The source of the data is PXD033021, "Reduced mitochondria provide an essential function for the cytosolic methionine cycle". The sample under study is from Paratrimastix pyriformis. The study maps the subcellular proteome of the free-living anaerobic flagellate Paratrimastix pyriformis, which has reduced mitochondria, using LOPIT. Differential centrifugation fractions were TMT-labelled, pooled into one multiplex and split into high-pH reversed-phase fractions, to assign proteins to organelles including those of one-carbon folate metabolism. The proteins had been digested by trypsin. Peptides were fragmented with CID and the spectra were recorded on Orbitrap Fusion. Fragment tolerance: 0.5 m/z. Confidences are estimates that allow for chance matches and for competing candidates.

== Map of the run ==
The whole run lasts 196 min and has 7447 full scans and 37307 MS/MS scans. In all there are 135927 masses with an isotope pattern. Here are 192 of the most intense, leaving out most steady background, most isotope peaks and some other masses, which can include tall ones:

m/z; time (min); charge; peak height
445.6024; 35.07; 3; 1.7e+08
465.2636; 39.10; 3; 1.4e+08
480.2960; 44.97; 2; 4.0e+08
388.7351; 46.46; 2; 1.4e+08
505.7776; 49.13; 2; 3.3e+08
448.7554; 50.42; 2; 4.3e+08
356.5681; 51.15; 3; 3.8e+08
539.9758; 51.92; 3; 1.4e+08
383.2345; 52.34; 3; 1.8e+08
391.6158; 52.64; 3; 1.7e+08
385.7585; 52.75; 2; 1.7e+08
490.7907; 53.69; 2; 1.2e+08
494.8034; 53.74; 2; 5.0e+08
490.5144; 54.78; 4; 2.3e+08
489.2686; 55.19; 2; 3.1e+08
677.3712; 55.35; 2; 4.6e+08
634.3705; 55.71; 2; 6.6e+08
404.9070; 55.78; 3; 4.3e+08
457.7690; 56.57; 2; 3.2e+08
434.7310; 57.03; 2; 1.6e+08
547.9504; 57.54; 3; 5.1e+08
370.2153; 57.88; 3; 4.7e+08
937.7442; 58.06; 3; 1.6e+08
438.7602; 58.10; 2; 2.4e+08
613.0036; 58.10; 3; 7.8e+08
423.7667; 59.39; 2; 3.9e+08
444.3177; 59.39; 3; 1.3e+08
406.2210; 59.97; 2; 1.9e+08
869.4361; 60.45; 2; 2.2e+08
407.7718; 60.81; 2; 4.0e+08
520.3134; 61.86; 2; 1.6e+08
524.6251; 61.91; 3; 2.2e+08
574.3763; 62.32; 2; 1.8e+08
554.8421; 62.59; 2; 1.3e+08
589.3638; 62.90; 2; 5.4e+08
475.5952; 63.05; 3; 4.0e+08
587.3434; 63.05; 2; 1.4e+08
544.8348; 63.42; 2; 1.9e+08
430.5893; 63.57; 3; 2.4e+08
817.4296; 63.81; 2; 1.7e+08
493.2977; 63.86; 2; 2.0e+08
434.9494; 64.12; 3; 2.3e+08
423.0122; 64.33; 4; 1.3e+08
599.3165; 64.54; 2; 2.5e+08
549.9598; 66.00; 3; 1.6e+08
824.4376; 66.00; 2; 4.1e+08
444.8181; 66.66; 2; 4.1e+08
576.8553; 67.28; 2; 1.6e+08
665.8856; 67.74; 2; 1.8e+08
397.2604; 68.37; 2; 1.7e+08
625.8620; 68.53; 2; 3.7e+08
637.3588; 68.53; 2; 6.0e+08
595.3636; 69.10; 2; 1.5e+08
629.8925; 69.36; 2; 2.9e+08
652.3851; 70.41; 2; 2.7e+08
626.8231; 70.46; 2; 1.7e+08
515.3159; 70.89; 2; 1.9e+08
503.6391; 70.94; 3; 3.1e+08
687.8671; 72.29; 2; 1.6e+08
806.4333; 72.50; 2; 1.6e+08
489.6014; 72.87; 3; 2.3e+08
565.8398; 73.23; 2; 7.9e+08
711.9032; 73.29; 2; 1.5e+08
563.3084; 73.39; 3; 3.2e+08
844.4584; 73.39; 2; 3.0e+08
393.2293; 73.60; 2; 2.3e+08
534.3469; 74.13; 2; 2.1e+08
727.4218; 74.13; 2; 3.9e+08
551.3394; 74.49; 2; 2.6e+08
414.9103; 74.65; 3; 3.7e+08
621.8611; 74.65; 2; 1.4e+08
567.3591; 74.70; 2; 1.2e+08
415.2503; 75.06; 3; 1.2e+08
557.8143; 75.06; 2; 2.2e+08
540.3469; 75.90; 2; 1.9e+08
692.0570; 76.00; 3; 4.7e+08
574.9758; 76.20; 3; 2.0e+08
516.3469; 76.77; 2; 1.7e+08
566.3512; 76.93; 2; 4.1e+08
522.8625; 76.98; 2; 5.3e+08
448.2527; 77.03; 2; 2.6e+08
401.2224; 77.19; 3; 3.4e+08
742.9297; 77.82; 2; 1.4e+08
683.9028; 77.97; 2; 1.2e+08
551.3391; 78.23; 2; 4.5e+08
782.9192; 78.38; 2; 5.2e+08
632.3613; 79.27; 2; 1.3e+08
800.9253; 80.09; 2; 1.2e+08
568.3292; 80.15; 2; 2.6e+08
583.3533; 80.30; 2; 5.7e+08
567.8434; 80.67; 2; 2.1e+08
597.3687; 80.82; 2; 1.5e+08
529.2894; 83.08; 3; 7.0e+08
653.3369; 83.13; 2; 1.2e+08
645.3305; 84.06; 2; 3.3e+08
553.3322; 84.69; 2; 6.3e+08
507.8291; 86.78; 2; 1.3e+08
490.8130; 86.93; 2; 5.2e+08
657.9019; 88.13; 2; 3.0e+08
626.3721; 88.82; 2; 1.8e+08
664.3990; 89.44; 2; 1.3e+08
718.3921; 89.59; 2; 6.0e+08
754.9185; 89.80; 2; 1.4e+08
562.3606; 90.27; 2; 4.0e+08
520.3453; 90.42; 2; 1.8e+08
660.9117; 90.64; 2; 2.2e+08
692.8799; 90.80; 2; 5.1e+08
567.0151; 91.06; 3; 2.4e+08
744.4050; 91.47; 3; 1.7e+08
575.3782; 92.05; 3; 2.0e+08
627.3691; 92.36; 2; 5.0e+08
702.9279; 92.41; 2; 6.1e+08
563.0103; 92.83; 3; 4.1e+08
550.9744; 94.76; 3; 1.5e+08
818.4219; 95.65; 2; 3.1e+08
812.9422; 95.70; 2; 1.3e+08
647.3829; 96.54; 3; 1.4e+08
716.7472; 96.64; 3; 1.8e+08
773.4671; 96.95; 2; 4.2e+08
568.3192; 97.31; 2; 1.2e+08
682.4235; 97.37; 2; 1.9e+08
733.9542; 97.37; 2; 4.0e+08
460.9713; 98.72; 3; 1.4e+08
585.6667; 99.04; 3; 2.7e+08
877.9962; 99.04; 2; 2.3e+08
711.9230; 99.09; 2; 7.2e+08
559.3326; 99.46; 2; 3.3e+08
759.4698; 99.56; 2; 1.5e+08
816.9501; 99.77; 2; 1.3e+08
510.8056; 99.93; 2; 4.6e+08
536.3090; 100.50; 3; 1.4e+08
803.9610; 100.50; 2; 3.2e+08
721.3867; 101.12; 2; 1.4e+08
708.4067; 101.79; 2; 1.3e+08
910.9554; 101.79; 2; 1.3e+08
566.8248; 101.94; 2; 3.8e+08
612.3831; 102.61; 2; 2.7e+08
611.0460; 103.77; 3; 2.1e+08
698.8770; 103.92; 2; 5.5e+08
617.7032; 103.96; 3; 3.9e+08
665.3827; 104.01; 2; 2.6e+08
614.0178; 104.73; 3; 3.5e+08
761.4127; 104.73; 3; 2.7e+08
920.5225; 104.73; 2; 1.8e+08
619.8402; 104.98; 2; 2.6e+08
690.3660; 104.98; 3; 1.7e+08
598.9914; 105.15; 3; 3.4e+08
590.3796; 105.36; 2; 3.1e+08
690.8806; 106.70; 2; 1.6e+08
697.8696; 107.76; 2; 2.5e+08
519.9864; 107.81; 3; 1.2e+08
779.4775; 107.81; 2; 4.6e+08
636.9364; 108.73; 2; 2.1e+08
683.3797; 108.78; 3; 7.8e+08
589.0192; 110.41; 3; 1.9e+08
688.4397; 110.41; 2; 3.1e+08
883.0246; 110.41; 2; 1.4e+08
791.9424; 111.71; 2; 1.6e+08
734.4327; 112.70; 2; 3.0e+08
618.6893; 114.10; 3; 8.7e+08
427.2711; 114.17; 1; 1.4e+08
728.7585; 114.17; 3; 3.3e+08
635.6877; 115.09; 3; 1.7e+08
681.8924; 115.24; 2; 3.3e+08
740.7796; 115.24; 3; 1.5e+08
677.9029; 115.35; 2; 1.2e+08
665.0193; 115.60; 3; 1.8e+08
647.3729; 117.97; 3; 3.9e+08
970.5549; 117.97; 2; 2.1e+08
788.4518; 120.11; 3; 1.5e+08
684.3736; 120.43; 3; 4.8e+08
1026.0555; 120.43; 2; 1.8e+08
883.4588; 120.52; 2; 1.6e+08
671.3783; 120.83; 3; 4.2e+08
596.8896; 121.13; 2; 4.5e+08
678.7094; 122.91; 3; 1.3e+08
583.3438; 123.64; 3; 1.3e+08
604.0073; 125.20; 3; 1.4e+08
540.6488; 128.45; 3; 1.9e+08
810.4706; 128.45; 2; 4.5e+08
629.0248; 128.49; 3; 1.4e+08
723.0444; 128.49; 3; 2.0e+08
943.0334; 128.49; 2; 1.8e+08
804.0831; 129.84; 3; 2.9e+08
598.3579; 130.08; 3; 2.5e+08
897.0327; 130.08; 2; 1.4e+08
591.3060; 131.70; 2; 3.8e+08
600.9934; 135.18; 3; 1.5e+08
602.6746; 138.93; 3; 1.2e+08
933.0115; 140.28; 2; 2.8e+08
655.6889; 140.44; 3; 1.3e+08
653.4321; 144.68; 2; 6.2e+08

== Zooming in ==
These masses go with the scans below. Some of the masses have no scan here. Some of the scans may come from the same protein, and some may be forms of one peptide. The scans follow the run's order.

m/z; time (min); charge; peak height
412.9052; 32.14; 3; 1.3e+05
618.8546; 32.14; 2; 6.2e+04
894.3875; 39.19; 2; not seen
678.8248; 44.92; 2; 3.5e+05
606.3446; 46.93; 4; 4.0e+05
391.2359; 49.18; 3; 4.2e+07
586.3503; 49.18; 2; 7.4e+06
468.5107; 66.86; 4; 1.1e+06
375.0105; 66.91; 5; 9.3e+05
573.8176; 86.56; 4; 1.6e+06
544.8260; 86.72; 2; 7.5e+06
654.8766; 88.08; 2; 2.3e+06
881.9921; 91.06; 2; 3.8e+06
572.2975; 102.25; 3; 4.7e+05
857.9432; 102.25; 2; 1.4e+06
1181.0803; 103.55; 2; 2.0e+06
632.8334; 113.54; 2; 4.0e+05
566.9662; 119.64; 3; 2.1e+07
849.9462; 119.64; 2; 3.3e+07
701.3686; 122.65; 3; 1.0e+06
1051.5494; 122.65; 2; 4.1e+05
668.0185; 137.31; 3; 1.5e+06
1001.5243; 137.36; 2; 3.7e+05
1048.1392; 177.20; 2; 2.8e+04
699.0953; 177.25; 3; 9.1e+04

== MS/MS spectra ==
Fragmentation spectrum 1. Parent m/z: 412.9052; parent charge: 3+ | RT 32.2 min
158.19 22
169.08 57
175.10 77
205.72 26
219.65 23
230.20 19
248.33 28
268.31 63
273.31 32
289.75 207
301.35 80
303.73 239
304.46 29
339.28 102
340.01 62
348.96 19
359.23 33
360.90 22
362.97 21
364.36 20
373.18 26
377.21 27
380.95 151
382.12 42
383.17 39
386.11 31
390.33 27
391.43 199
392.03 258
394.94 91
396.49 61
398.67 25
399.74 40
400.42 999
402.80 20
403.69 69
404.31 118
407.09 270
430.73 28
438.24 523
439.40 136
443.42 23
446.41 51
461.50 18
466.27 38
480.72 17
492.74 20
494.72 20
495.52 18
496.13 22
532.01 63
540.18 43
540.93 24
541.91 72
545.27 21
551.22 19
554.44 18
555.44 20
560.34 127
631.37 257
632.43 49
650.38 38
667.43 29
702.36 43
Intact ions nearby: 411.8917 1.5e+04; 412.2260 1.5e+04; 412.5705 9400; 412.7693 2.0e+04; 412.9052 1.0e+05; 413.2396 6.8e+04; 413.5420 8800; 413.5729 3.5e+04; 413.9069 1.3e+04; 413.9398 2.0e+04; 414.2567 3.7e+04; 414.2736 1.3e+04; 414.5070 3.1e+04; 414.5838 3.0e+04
ID: [+229.1629]-AHPAANSALR
Estimated probability: 0.99
Could also be: none found
From: Uncharacterized protein (PAPYR_10368, A0ABQ8U689)
Fragment assignments: y1 = 175.10 | b1 = 301.35 | b4++ = 303.73 | b5++ = 339.28 | y3 = 359.23 | y8-H2O++ = 391.43 | y8++ = 400.42 | precursor-H2O+++ = 407.09 | b2 = 438.24 | b2 isotope = 439.40 | y5 = 560.34 | y6 = 631.37 | y6 isotope = 632.43 | y7 = 702.36

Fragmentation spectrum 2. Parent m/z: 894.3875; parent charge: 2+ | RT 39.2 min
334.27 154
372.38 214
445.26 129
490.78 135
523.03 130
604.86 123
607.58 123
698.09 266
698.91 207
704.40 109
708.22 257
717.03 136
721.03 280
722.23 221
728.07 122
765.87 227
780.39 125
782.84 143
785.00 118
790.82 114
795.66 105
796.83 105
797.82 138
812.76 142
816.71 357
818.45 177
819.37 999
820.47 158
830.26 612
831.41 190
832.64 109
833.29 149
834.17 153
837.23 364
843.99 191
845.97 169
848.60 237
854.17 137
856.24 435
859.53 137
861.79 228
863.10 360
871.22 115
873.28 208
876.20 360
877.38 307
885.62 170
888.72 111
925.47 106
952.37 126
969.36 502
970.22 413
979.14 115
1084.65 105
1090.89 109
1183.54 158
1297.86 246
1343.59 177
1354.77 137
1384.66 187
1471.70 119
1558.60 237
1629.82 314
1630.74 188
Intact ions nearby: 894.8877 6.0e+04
ID: [+229.1629]-SQC[+57.0215]VDC[+57.0215]TGC[+57.0215]SGTAR
Estimated probability: 0.99
Could also be: none found
From: Uncharacterized protein (PAPYR_3501, A0ABQ8UQY1)
Fragment assignments: b2 = 445.26 | b4 = 704.40 | y7 = 708.22 | b5 = 819.37 | b5 isotope = 820.47 | precursor-H2O++ = 885.62 | y9-NH3 = 952.37 | y9 = 969.36 | y11 = 1183.54 | y12 = 1343.59 | b10 = 1384.66 | y13 = 1471.70

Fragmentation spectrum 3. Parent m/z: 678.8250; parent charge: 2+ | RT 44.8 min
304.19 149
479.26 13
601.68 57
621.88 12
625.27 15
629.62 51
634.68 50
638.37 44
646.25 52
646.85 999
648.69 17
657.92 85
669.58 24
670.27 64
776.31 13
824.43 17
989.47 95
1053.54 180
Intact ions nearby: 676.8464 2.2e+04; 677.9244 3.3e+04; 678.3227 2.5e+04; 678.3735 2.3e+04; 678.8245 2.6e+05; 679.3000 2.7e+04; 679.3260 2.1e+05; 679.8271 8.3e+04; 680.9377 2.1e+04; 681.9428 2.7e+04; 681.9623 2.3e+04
ID: [+229.1629]-NYM[+15.9949]AVNDER
Estimated probability: 0.90
Could also be: none found
From: Multidrug resistance-associated protein (PAPYR_3321, A0ABQ8UMA8)
Fragment assignments: y2 = 304.19 | a2 = 479.26 | b5 = 824.43 | b7 = 1053.54

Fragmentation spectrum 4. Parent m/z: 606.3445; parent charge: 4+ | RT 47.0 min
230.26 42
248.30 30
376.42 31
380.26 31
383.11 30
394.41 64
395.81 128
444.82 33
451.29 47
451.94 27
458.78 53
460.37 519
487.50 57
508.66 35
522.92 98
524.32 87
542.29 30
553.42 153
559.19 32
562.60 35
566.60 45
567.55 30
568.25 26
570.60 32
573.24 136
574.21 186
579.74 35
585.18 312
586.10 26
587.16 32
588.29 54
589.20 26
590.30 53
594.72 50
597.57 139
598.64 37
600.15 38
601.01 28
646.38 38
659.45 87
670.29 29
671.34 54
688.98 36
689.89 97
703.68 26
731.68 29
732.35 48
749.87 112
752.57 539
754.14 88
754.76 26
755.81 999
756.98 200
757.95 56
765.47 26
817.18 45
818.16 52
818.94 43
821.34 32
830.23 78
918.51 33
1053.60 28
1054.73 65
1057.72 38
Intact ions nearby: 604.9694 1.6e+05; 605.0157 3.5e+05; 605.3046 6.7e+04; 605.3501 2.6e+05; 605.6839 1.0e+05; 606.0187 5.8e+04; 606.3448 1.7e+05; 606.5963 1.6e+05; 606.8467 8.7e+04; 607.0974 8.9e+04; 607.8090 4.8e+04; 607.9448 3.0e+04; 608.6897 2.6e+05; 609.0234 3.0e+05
ID: [+229.1629]-K[+229.1629]AEEGASGEADEGK[+229.1629]K[+229.1629]
Estimated probability: 0.99
Could also be: none found
From: Multidrug resistance-associated protein (PAPYR_3321, A0ABQ8UMA8)
Fragment assignments: y1 = 376.42 | y3++ = 395.81 | y9+++ or y4++ = 460.37 | b6++ = 522.92 | y6++ = 553.42 | y8++ = 646.38 | b9++ = 659.45 | y9++ = 689.89 | b11++ = 752.57 | y11++ = 754.14 | y14++ = 918.51

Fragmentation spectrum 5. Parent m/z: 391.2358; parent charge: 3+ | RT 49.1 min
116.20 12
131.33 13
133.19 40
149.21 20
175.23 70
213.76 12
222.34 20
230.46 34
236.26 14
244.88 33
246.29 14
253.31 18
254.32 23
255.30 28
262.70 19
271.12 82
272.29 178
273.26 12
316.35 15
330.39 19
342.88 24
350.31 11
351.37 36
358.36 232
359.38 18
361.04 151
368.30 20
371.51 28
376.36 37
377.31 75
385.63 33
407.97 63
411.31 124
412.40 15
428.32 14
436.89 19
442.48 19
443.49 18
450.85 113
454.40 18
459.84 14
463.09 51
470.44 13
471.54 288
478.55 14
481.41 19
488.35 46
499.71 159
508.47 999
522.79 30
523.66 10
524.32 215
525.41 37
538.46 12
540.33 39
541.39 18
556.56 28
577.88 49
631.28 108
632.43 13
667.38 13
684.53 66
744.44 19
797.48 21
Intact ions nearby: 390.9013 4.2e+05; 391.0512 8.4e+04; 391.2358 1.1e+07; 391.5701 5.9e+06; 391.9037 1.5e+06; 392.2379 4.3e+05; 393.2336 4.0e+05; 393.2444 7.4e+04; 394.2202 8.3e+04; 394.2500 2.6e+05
ID: [+229.1629]-QLC[+57.0215]IRPR
Estimated probability: 0.95
Could also be: none found
From: Peptidyl-prolyl cis-trans isomerase (PAPYR_35, A0ABQ8UZP7)
Fragment assignments: y1 = 175.23 | y2-H2O = 254.32 | y2-NH3 = 255.30 | y4++ = 271.12 | y2 = 272.29 | y5++ = 351.37 | b1 = 358.36 | b1 isotope = 359.38 | y6++ = 407.97 | y3-NH3 = 411.31 | y3-NH3 isotope = 412.40 | b5++ = 450.85 | b2 = 471.54 | b6++ = 499.71

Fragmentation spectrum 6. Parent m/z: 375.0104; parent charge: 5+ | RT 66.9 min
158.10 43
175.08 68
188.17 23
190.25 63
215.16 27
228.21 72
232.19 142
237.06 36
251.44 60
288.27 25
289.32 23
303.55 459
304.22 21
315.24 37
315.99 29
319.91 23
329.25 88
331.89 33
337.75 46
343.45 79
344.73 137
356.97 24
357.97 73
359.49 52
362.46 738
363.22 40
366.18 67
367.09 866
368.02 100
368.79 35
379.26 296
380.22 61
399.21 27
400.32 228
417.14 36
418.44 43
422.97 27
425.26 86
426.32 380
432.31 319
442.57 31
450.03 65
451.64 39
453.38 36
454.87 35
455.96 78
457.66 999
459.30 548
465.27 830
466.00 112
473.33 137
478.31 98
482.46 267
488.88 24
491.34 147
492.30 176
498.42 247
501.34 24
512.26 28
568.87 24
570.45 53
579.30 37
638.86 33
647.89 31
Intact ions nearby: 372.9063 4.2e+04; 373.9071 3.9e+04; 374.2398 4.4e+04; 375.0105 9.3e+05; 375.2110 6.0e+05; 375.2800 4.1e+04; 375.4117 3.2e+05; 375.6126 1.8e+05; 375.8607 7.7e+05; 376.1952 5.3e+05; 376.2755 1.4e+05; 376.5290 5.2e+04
ID: [+229.1629]-VATPHLDGHHVVFGR
Estimated probability: 0.99
Could also be: none found
From: Peptidyl-prolyl cis-trans isomerase (PAPYR_35, A0ABQ8UZP7)
Fragment assignments: y1 = 175.08 | y2-NH3 = 215.16 | y2 = 232.19 | y8+++ = 303.55 | b1 = 329.25 | y3 = 379.26 | y3 isotope = 380.22 | b2 = 400.32 | b6++ or y11+++ = 425.26 | y7++ = 426.32 | b10+++ = 432.31 | y12+++ = 457.66 | b11+++ = 465.27 | a3 or b7-H2O++ = 473.33 | y4 = 478.31 | b7++ = 482.46 | y13+++ = 491.34 | b12+++ = 498.42 | b3 = 501.34 | y9++ = 512.26 | y10++ = 568.87 | b10++ = 647.89

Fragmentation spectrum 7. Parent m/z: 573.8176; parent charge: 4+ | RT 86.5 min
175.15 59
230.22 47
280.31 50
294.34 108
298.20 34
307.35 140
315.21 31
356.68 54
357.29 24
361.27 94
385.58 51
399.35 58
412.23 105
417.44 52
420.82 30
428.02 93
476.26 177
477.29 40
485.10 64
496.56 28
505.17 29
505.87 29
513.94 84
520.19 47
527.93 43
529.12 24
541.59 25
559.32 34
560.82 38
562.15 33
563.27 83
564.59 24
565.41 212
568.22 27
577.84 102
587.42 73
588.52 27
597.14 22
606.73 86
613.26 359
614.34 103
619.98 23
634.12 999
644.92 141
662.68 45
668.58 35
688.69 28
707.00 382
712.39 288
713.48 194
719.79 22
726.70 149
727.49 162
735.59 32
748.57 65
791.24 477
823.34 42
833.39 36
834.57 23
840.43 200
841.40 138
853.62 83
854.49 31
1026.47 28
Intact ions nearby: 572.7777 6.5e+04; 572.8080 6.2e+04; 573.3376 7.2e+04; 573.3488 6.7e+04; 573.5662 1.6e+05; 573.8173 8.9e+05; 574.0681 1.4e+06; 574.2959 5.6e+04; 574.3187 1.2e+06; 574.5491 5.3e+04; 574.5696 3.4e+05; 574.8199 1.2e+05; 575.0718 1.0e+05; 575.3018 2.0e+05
ID: [+229.1629]-K[+229.1629]PLGPSDIWQVHDADR
Estimated probability: 0.99
Could also be: none found
From: Multidrug resistance-associated protein (PAPYR_3321, A0ABQ8UMA8)
Fragment assignments: y1 = 175.15 | b1++ = 294.34 | y5++ = 307.35 | y6++ = 356.68 | y3 = 361.27 | b3++ = 399.35 | y7++ = 420.82 | b4++ = 428.02 | y4 = 476.26 | y4 isotope = 477.29 | y8++ = 513.94 | b7++ = 577.84 | b1 = 587.42 | b1 isotope = 588.52 | b12+++ = 606.73 | y5 = 613.26 | y5 isotope = 614.34 | b8++ = 634.12 | b13+++ = 644.92 | b15+++ = 707.00 | y6 = 712.39 | y12++ = 719.79 | y13++ = 748.57 | b10++ = 791.24 | y7 = 840.43 | y7 isotope = 841.40 | y15++ = 853.62 | y8 = 1026.47

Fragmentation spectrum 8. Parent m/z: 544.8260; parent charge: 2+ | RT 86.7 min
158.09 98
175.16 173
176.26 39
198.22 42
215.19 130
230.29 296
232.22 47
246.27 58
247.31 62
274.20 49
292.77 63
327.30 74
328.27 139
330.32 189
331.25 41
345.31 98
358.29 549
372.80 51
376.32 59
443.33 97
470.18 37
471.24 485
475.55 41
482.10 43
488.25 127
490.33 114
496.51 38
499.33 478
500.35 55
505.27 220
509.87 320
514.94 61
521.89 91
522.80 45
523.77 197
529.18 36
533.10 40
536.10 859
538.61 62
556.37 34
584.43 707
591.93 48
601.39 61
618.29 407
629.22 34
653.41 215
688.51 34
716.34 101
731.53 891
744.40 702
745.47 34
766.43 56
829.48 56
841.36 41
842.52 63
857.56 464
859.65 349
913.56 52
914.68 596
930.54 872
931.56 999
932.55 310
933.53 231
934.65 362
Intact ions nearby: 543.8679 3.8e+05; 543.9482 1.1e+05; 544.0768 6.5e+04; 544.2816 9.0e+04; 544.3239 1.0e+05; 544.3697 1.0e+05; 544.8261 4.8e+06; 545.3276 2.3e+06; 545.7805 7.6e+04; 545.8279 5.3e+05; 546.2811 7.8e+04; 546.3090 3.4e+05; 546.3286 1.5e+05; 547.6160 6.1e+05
ID: [+229.1629]-QLLC[+57.0215]LGR
Estimated probability: 0.99
Could also be: none found
From: Multidrug resistance-associated protein (PAPYR_3321, A0ABQ8UMA8)
Fragment assignments: y1-NH3 = 158.09 | y1 = 175.16 | y2-NH3 = 215.19 | y2 = 232.22 | y3-H2O = 327.30 | y3-NH3 = 328.27 | a1 = 330.32 | y3 = 345.31 | b1 = 358.29 | a2 = 443.33 | b2 = 471.24 | y4-NH3 = 488.25 | y4 = 505.27 | precursor-H2O++ = 536.10 | a3 = 556.37 | b3 = 584.43 | y5-NH3 = 601.39 | y5 = 618.29 | y6 = 731.53 | b4 = 744.40 | b4 isotope = 745.47 | b5 = 857.56 | b6 = 914.68

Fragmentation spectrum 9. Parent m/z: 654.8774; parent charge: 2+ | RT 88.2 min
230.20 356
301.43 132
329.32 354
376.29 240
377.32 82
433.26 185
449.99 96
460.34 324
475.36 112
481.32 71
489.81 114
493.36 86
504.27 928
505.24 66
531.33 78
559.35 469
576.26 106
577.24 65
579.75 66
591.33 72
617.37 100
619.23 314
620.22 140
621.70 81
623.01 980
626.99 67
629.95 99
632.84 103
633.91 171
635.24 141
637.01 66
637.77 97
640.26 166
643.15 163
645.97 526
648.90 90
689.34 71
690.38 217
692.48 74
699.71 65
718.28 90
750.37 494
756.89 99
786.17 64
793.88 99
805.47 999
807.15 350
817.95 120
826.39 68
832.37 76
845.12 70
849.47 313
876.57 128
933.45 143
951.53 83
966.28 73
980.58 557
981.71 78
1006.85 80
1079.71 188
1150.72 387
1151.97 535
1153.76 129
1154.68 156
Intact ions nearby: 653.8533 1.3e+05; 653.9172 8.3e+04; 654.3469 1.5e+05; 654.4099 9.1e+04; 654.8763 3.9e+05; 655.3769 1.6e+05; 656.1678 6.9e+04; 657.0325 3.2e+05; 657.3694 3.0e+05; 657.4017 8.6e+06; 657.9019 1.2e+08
ID: [+229.1629]-VMVMDAGK[+229.1629]
Estimated probability: 0.99
Could also be: none found
From: Multidrug resistance-associated protein (PAPYR_3321, A0ABQ8UMA8)
Fragment assignments: b1 = 329.32 | y1 = 376.29 | y1 isotope = 377.32 | y2 = 433.26 | b2 = 460.34 | y3 = 504.27 | y3 isotope = 505.24 | a3 = 531.33 | b3 = 559.35 | y4 = 619.23 | y4 isotope = 620.22 | precursor-H2O++ = 645.97 | b4 = 690.38 | y5 = 750.37 | b5 = 805.47 | y6-NH3 = 832.37 | y6 = 849.47 | b6 = 876.57 | b7 = 933.45 | y7 = 980.58 | y7 isotope = 981.71

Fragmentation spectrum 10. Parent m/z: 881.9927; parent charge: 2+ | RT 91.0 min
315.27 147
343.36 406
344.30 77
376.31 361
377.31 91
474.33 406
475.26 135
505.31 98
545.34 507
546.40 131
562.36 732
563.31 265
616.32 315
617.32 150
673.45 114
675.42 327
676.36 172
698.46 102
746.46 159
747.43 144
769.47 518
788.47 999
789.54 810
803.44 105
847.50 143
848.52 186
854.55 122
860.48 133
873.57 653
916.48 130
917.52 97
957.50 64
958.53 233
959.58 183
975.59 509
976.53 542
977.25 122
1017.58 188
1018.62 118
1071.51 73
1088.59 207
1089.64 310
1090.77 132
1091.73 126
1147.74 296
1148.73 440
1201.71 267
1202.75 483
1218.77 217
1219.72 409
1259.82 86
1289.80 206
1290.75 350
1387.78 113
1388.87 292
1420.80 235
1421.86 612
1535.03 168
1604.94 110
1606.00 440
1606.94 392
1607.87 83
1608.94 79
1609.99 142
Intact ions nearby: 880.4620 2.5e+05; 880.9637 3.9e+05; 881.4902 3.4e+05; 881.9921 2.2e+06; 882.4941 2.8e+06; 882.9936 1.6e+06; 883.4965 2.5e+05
ID: [+229.1629]-IMAAGDQTALGEK[+229.1629]
Estimated probability: 0.50
Could also be: [+229.1629]-IMAAGDQTAIGEK[+229.1629] (prob. 0.50)
The I/L forms fit the peaks equally well.
From: Multidrug resistance-associated protein (PAPYR_3321, A0ABQ8UMA8)
Fragment assignments, taking the likeliest candidate: a1 = 315.27 | b1 = 343.36 | y1 = 376.31 | y1 isotope = 377.31 | b2 = 474.33 | b2 isotope = 475.26 | y2 = 505.31 | b3 = 545.34 | b3 isotope = 546.40 | y3 = 562.36 | y3 isotope = 563.31 | b4 = 616.32 | b4 isotope = 617.32 | b5 = 673.45 | y4 = 675.42 | y4 isotope = 676.36 | y5 = 746.46 | b6 = 788.47 | y6 = 847.50 | b7 = 916.48 | b7 isotope = 917.52 | y7-H2O = 957.50 | y7-NH3 = 958.53 | y7-NH3 isotope = 959.58 | y7 = 975.59 | b8 = 1017.58 | b8 isotope = 1018.62 | b9-NH3 = 1071.51 | b9 = 1088.59 | y9 = 1147.74 | b10 = 1201.71 | y10 = 1218.77 | y11 = 1289.80 | b12 = 1387.78 | y12 = 1420.80

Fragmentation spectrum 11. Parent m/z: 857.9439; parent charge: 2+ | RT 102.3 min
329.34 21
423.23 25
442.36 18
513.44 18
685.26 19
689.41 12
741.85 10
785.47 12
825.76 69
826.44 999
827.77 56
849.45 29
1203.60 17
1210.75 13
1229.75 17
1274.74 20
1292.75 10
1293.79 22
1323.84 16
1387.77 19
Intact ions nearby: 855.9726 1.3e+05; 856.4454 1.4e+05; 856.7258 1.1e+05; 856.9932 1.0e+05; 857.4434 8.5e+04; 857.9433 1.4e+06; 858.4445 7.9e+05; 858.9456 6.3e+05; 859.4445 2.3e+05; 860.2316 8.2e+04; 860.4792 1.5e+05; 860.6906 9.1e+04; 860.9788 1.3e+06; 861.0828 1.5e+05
ID: [+229.1629]-VIAGFM[+15.9949]AQGGDFTR
Estimated probability: 0.90
Could also be: none found
From: Peptidyl-prolyl cis-trans isomerase (PAPYR_35, A0ABQ8UZP7)
Fragment assignments: b1 = 329.34 | y3 = 423.23 | b2 = 442.36 | b3 = 513.44 | b11-H2O = 1274.74 | b11 = 1292.75

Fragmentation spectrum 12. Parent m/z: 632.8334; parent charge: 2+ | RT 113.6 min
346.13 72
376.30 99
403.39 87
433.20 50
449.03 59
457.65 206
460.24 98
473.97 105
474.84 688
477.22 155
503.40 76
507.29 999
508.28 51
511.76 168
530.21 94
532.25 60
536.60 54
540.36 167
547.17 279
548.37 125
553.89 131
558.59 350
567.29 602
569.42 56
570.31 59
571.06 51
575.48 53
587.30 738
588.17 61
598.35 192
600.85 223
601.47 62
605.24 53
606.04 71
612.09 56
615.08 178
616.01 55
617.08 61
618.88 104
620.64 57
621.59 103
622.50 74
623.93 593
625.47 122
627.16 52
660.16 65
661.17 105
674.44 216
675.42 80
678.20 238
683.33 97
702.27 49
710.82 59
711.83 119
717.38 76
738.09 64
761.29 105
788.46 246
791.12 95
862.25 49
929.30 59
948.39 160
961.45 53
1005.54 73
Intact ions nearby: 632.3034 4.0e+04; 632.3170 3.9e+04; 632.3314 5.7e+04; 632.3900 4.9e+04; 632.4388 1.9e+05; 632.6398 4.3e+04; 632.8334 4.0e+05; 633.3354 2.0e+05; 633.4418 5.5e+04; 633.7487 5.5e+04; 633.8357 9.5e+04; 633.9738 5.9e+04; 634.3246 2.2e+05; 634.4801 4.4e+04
ID: [+229.1629]-MIISNC[+57.0215]GQL
Estimated probability: 0.99
Could also be: none found
From: Peptidyl-prolyl cis-trans isomerase (PAPYR_35, A0ABQ8UZP7)
Fragment assignments: y4 = 477.22 | b3-H2O = 569.42 | b3 = 587.30 | b3 isotope = 588.17 | precursor-H2O++ = 623.93 | y6-H2O = 660.16 | y6-NH3 = 661.17 | b4 = 674.44 | b4 isotope = 675.42 | y6 = 678.20 | b5 = 788.46 | y7 = 791.12 | b6 = 948.39 | b7 = 1005.54

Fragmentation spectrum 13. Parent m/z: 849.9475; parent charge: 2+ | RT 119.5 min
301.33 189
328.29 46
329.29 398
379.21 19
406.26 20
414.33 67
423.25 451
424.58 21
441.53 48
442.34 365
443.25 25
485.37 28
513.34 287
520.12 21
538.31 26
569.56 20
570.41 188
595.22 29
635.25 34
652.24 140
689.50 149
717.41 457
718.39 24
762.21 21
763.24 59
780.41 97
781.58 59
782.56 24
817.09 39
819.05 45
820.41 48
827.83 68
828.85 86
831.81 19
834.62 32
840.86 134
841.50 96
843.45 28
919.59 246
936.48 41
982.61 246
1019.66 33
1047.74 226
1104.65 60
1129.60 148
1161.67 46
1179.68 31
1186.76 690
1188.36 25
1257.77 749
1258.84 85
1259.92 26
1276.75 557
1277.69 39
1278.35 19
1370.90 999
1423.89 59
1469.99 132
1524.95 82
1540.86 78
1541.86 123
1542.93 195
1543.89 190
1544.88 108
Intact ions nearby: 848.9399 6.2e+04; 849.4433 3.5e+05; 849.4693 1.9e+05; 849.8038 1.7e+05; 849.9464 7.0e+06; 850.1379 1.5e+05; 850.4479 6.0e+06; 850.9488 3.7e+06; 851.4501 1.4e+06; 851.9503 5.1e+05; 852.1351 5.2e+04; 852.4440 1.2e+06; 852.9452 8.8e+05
Relative to scan 11, this peptide measures about 15.99 Da lighter. The peaks in common include scan 11's b1, b2, b3 and y3. Moved by the same mass: scan 11's b11 to 1276.75.
ID: [+229.1629]-VIAGFMAQGGDFTR
Estimated probability: 0.99
Could also be: none found
From: Peptidyl-prolyl cis-trans isomerase (PAPYR_35, A0ABQ8UZP7)
Fragment assignments: a1 = 301.33 | b1 = 329.29 | y3-NH3 = 406.26 | a2 = 414.33 | y3 = 423.25 | b2 = 442.34 | b2 isotope = 443.25 | a3 = 485.37 | b3 = 513.34 | y4 = 538.31 | b4 = 570.41 | y5 = 595.22 | y6-NH3 = 635.25 | y6 = 652.24 | a5 = 689.50 | b5 = 717.41 | b5 isotope = 718.39 | y7 = 780.41 | y7 isotope = 781.58 | a6 = 820.41 | precursor-H2O++ = 840.86 | b7 = 919.59 | y9 = 982.61 | a8 = 1019.66 | b8 = 1047.74 | b9 = 1104.65 | y10 = 1129.60 | b10 = 1161.67 | y11 = 1186.76 | y12 = 1257.77 | y12 isotope = 1258.84 | b11 = 1276.75 | b11 isotope = 1277.69 | y13 = 1370.90 | b12 = 1423.89 | b13 = 1524.95

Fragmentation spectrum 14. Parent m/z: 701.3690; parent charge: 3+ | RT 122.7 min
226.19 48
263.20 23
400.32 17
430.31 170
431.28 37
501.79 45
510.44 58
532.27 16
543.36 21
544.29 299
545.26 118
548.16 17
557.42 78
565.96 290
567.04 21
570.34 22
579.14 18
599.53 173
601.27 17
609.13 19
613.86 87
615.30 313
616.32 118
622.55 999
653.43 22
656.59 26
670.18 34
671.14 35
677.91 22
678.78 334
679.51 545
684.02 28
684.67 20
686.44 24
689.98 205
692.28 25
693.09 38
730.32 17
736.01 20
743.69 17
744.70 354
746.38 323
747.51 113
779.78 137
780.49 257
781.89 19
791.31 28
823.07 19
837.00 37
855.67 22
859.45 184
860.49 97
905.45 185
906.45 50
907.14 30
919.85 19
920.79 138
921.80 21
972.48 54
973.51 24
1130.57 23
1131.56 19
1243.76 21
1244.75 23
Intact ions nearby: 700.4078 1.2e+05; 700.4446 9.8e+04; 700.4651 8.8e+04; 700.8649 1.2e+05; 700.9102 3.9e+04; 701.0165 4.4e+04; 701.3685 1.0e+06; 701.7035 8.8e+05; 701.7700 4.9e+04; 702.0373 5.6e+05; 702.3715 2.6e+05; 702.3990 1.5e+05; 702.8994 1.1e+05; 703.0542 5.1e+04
ID: [+229.1629]-VAEFDNPQLLMANPASR
Estimated probability: 0.99
Could also be: none found
From: Multidrug resistance-associated protein (PAPYR_3321, A0ABQ8UMA8)
Fragment assignments: b2 = 400.32 | y4 or y8++ = 430.31 | y5 = 544.29 | y5 isotope = 545.26 | b8++ = 565.96 | y11++ = 599.53 | y6 = 615.30 | y6 isotope = 616.32 | b9++ = 622.55 | y12++ = 656.59 | b10++ = 678.78 | b11++ = 744.70 | y7 = 746.38 | y7 isotope = 747.51 | b12++ = 779.78 | b5 = 791.31 | b13++ = 837.00 | y8 = 859.45 | y8 isotope = 860.49 | b6 = 905.45 | b6 isotope = 906.45 | b15++ = 920.79 | y9 = 972.48 | y9 isotope = 973.51 | b8 = 1130.57 | b8 isotope = 1131.56 | b9 = 1243.76

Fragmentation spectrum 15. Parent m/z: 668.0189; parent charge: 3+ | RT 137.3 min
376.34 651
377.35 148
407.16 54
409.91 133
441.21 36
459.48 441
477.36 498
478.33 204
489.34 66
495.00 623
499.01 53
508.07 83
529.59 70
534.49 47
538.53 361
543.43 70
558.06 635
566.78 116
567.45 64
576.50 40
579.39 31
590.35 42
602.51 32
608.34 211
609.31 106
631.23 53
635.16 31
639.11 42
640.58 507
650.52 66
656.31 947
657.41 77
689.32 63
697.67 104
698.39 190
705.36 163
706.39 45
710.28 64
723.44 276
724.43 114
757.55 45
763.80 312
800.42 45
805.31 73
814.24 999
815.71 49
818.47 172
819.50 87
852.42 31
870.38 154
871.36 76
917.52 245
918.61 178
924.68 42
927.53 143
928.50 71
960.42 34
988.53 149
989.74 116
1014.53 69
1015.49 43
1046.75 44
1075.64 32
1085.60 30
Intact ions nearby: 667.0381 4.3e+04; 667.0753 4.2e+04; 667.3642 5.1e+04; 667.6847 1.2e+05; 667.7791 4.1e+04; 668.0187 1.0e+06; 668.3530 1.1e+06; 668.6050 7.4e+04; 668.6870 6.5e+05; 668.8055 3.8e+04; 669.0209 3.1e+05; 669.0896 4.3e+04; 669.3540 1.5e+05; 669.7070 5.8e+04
ID: [+229.1629]-GSMAELVASGFDMTK[+229.1629]
Estimated probability: 0.99
Could also be: none found
From: Multidrug resistance-associated protein (PAPYR_3321, A0ABQ8UMA8)
Fragment assignments: y1 = 376.34 | y1 isotope = 377.35 | b6++ = 409.91 | b7++ = 459.48 | y2 = 477.36 | y2 isotope = 478.33 | b8++ = 495.00 | y7++ = 508.07 | b9++ = 538.53 | y8++ = 543.43 | b10-H2O++ = 558.06 | b10++ = 566.78 | y3-H2O = 590.35 | y3 = 608.34 | y3 isotope = 609.31 | b11++ = 640.58 | b12++ = 697.67 | b5 or y4-H2O = 705.36 | y4 = 723.44 | y4 isotope = 724.43 | b13++ = 763.80 | b6-H2O = 800.42 | b14++ = 814.24 | b6 = 818.47 | b6 isotope = 819.50 | y5 = 870.38 | y5 isotope = 871.36 | b7 = 917.52 | b7 isotope = 918.61 | y6 = 927.53 | y6 isotope = 928.50 | b8 = 988.53 | y7 = 1014.53 | y7 isotope = 1015.49 | b9 = 1075.64 | y8 = 1085.60

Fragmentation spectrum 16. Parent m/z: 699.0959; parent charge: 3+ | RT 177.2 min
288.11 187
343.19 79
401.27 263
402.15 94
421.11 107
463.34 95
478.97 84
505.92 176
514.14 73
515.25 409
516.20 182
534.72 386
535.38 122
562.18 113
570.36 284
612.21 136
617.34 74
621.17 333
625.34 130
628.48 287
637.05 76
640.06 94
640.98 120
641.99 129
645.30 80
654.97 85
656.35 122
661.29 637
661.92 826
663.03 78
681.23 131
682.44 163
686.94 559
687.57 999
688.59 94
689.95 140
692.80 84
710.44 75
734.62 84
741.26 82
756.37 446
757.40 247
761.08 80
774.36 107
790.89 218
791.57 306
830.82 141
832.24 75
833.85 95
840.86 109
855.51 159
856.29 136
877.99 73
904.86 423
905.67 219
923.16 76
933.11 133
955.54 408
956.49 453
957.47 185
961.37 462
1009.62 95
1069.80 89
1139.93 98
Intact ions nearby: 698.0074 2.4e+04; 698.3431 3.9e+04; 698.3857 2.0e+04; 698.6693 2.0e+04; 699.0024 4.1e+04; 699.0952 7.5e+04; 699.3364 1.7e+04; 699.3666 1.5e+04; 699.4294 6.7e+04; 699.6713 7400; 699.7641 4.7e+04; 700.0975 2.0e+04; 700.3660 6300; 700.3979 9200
ID: [+229.1629]-ILLDGVDIATVQLNLLR
Estimated probability: 0.99
Could also be: none found
From: a variant or close relative of Multidrug resistance-associated protein (PAPYR_3321, A0ABQ8UMA8)
Fragment assignments: y2 = 288.11 | b1 = 343.19 | y3 = 401.27 | y3 isotope = 402.15 | y8++ = 478.97 | y9++ = 514.14 | y4 = 515.25 | y4 isotope = 516.20 | b8++ = 534.72 | b9++ = 570.36 | b10++ = 621.17 | y11++ or y5 = 628.48 | b11-H2O++ = 661.29 | b12++ = 734.62 | y6 = 756.37 | y6 isotope = 757.40 | b13++ = 790.89 | y7 = 855.51 | b15++ = 904.86 | b7 = 955.54 | y8 = 956.49 | y8 isotope = 957.47 | b16++ = 961.37

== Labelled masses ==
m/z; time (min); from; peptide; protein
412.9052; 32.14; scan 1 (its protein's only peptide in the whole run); [+229.1629]-AHPAANSALR; Uncharacterized protein (A0ABQ8U689) (rests on one peptide)
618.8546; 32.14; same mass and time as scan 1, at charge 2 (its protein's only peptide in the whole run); [+229.1629]-AHPAANSALR; Uncharacterized protein (A0ABQ8U689) (rests on one peptide)
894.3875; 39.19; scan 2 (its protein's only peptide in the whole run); [+229.1629]-SQC[+57.0215]VDC[+57.0215]TGC[+57.0215]SGTAR; Uncharacterized protein (A0ABQ8UQY1) (rests on one peptide)
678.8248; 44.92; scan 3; [+229.1629]-NYM[+15.9949]AVNDER; Multidrug resistance-associated protein (A0ABQ8UMA8)
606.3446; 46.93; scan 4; [+229.1629]-K[+229.1629]AEEGASGEADEGK[+229.1629]K[+229.1629]; Multidrug resistance-associated protein (A0ABQ8UMA8)
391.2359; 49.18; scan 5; [+229.1629]-QLC[+57.0215]IRPR; Peptidyl-prolyl cis-trans isomerase (A0ABQ8UZP7)
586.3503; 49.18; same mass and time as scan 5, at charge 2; [+229.1629]-QLC[+57.0215]IRPR; Peptidyl-prolyl cis-trans isomerase (A0ABQ8UZP7)
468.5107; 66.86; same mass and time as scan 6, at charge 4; [+229.1629]-VATPHLDGHHVVFGR; Peptidyl-prolyl cis-trans isomerase (A0ABQ8UZP7)
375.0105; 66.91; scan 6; [+229.1629]-VATPHLDGHHVVFGR; Peptidyl-prolyl cis-trans isomerase (A0ABQ8UZP7)
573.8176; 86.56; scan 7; [+229.1629]-K[+229.1629]PLGPSDIWQVHDADR; Multidrug resistance-associated protein (A0ABQ8UMA8)
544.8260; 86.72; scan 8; [+229.1629]-QLLC[+57.0215]LGR; Multidrug resistance-associated protein (A0ABQ8UMA8)
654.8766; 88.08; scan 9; [+229.1629]-VMVMDAGK[+229.1629]; Multidrug resistance-associated protein (A0ABQ8UMA8)
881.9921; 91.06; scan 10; [+229.1629]-IMAAGDQTALGEK[+229.1629] (I or L uncertain); Multidrug resistance-associated protein (A0ABQ8UMA8)
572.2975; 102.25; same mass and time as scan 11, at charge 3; [+229.1629]-VIAGFM[+15.9949]AQGGDFTR; Peptidyl-prolyl cis-trans isomerase (A0ABQ8UZP7)
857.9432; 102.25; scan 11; [+229.1629]-VIAGFM[+15.9949]AQGGDFTR; Peptidyl-prolyl cis-trans isomerase (A0ABQ8UZP7)
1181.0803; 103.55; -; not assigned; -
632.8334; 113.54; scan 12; [+229.1629]-MIISNC[+57.0215]GQL; Peptidyl-prolyl cis-trans isomerase (A0ABQ8UZP7)
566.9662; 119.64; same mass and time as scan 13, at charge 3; [+229.1629]-VIAGFMAQGGDFTR; Peptidyl-prolyl cis-trans isomerase (A0ABQ8UZP7)
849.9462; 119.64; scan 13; [+229.1629]-VIAGFMAQGGDFTR; Peptidyl-prolyl cis-trans isomerase (A0ABQ8UZP7)
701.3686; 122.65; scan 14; [+229.1629]-VAEFDNPQLLMANPASR; Multidrug resistance-associated protein (A0ABQ8UMA8)
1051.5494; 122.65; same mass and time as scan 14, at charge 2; [+229.1629]-VAEFDNPQLLMANPASR; Multidrug resistance-associated protein (A0ABQ8UMA8)
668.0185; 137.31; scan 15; [+229.1629]-GSMAELVASGFDMTK[+229.1629]; Multidrug resistance-associated protein (A0ABQ8UMA8)
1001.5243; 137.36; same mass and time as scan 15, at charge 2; [+229.1629]-GSMAELVASGFDMTK[+229.1629]; Multidrug resistance-associated protein (A0ABQ8UMA8)
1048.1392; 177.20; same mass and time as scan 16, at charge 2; [+229.1629]-ILLDGVDIATVQLNLLR; a variant or close relative of Multidrug resistance-associated protein (A0ABQ8UMA8)
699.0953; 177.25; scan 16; [+229.1629]-ILLDGVDIATVQLNLLR; a variant or close relative of Multidrug resistance-associated protein (A0ABQ8UMA8)

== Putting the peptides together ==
- Scans 3, 4, 7, 8, 9, 10, 14, 15 and 16: 9 peptides of Multidrug resistance-associated protein (PAPYR_3321, A0ABQ8UMA8) or of its close relatives.
- Scans 5, 6, 11, 12 and 13: 4 peptides of Peptidyl-prolyl cis-trans isomerase (PAPYR_35, A0ABQ8UZP7). These scans cover residues 38-44, 58-71, 119-133 and 159-167 of its 167 residues.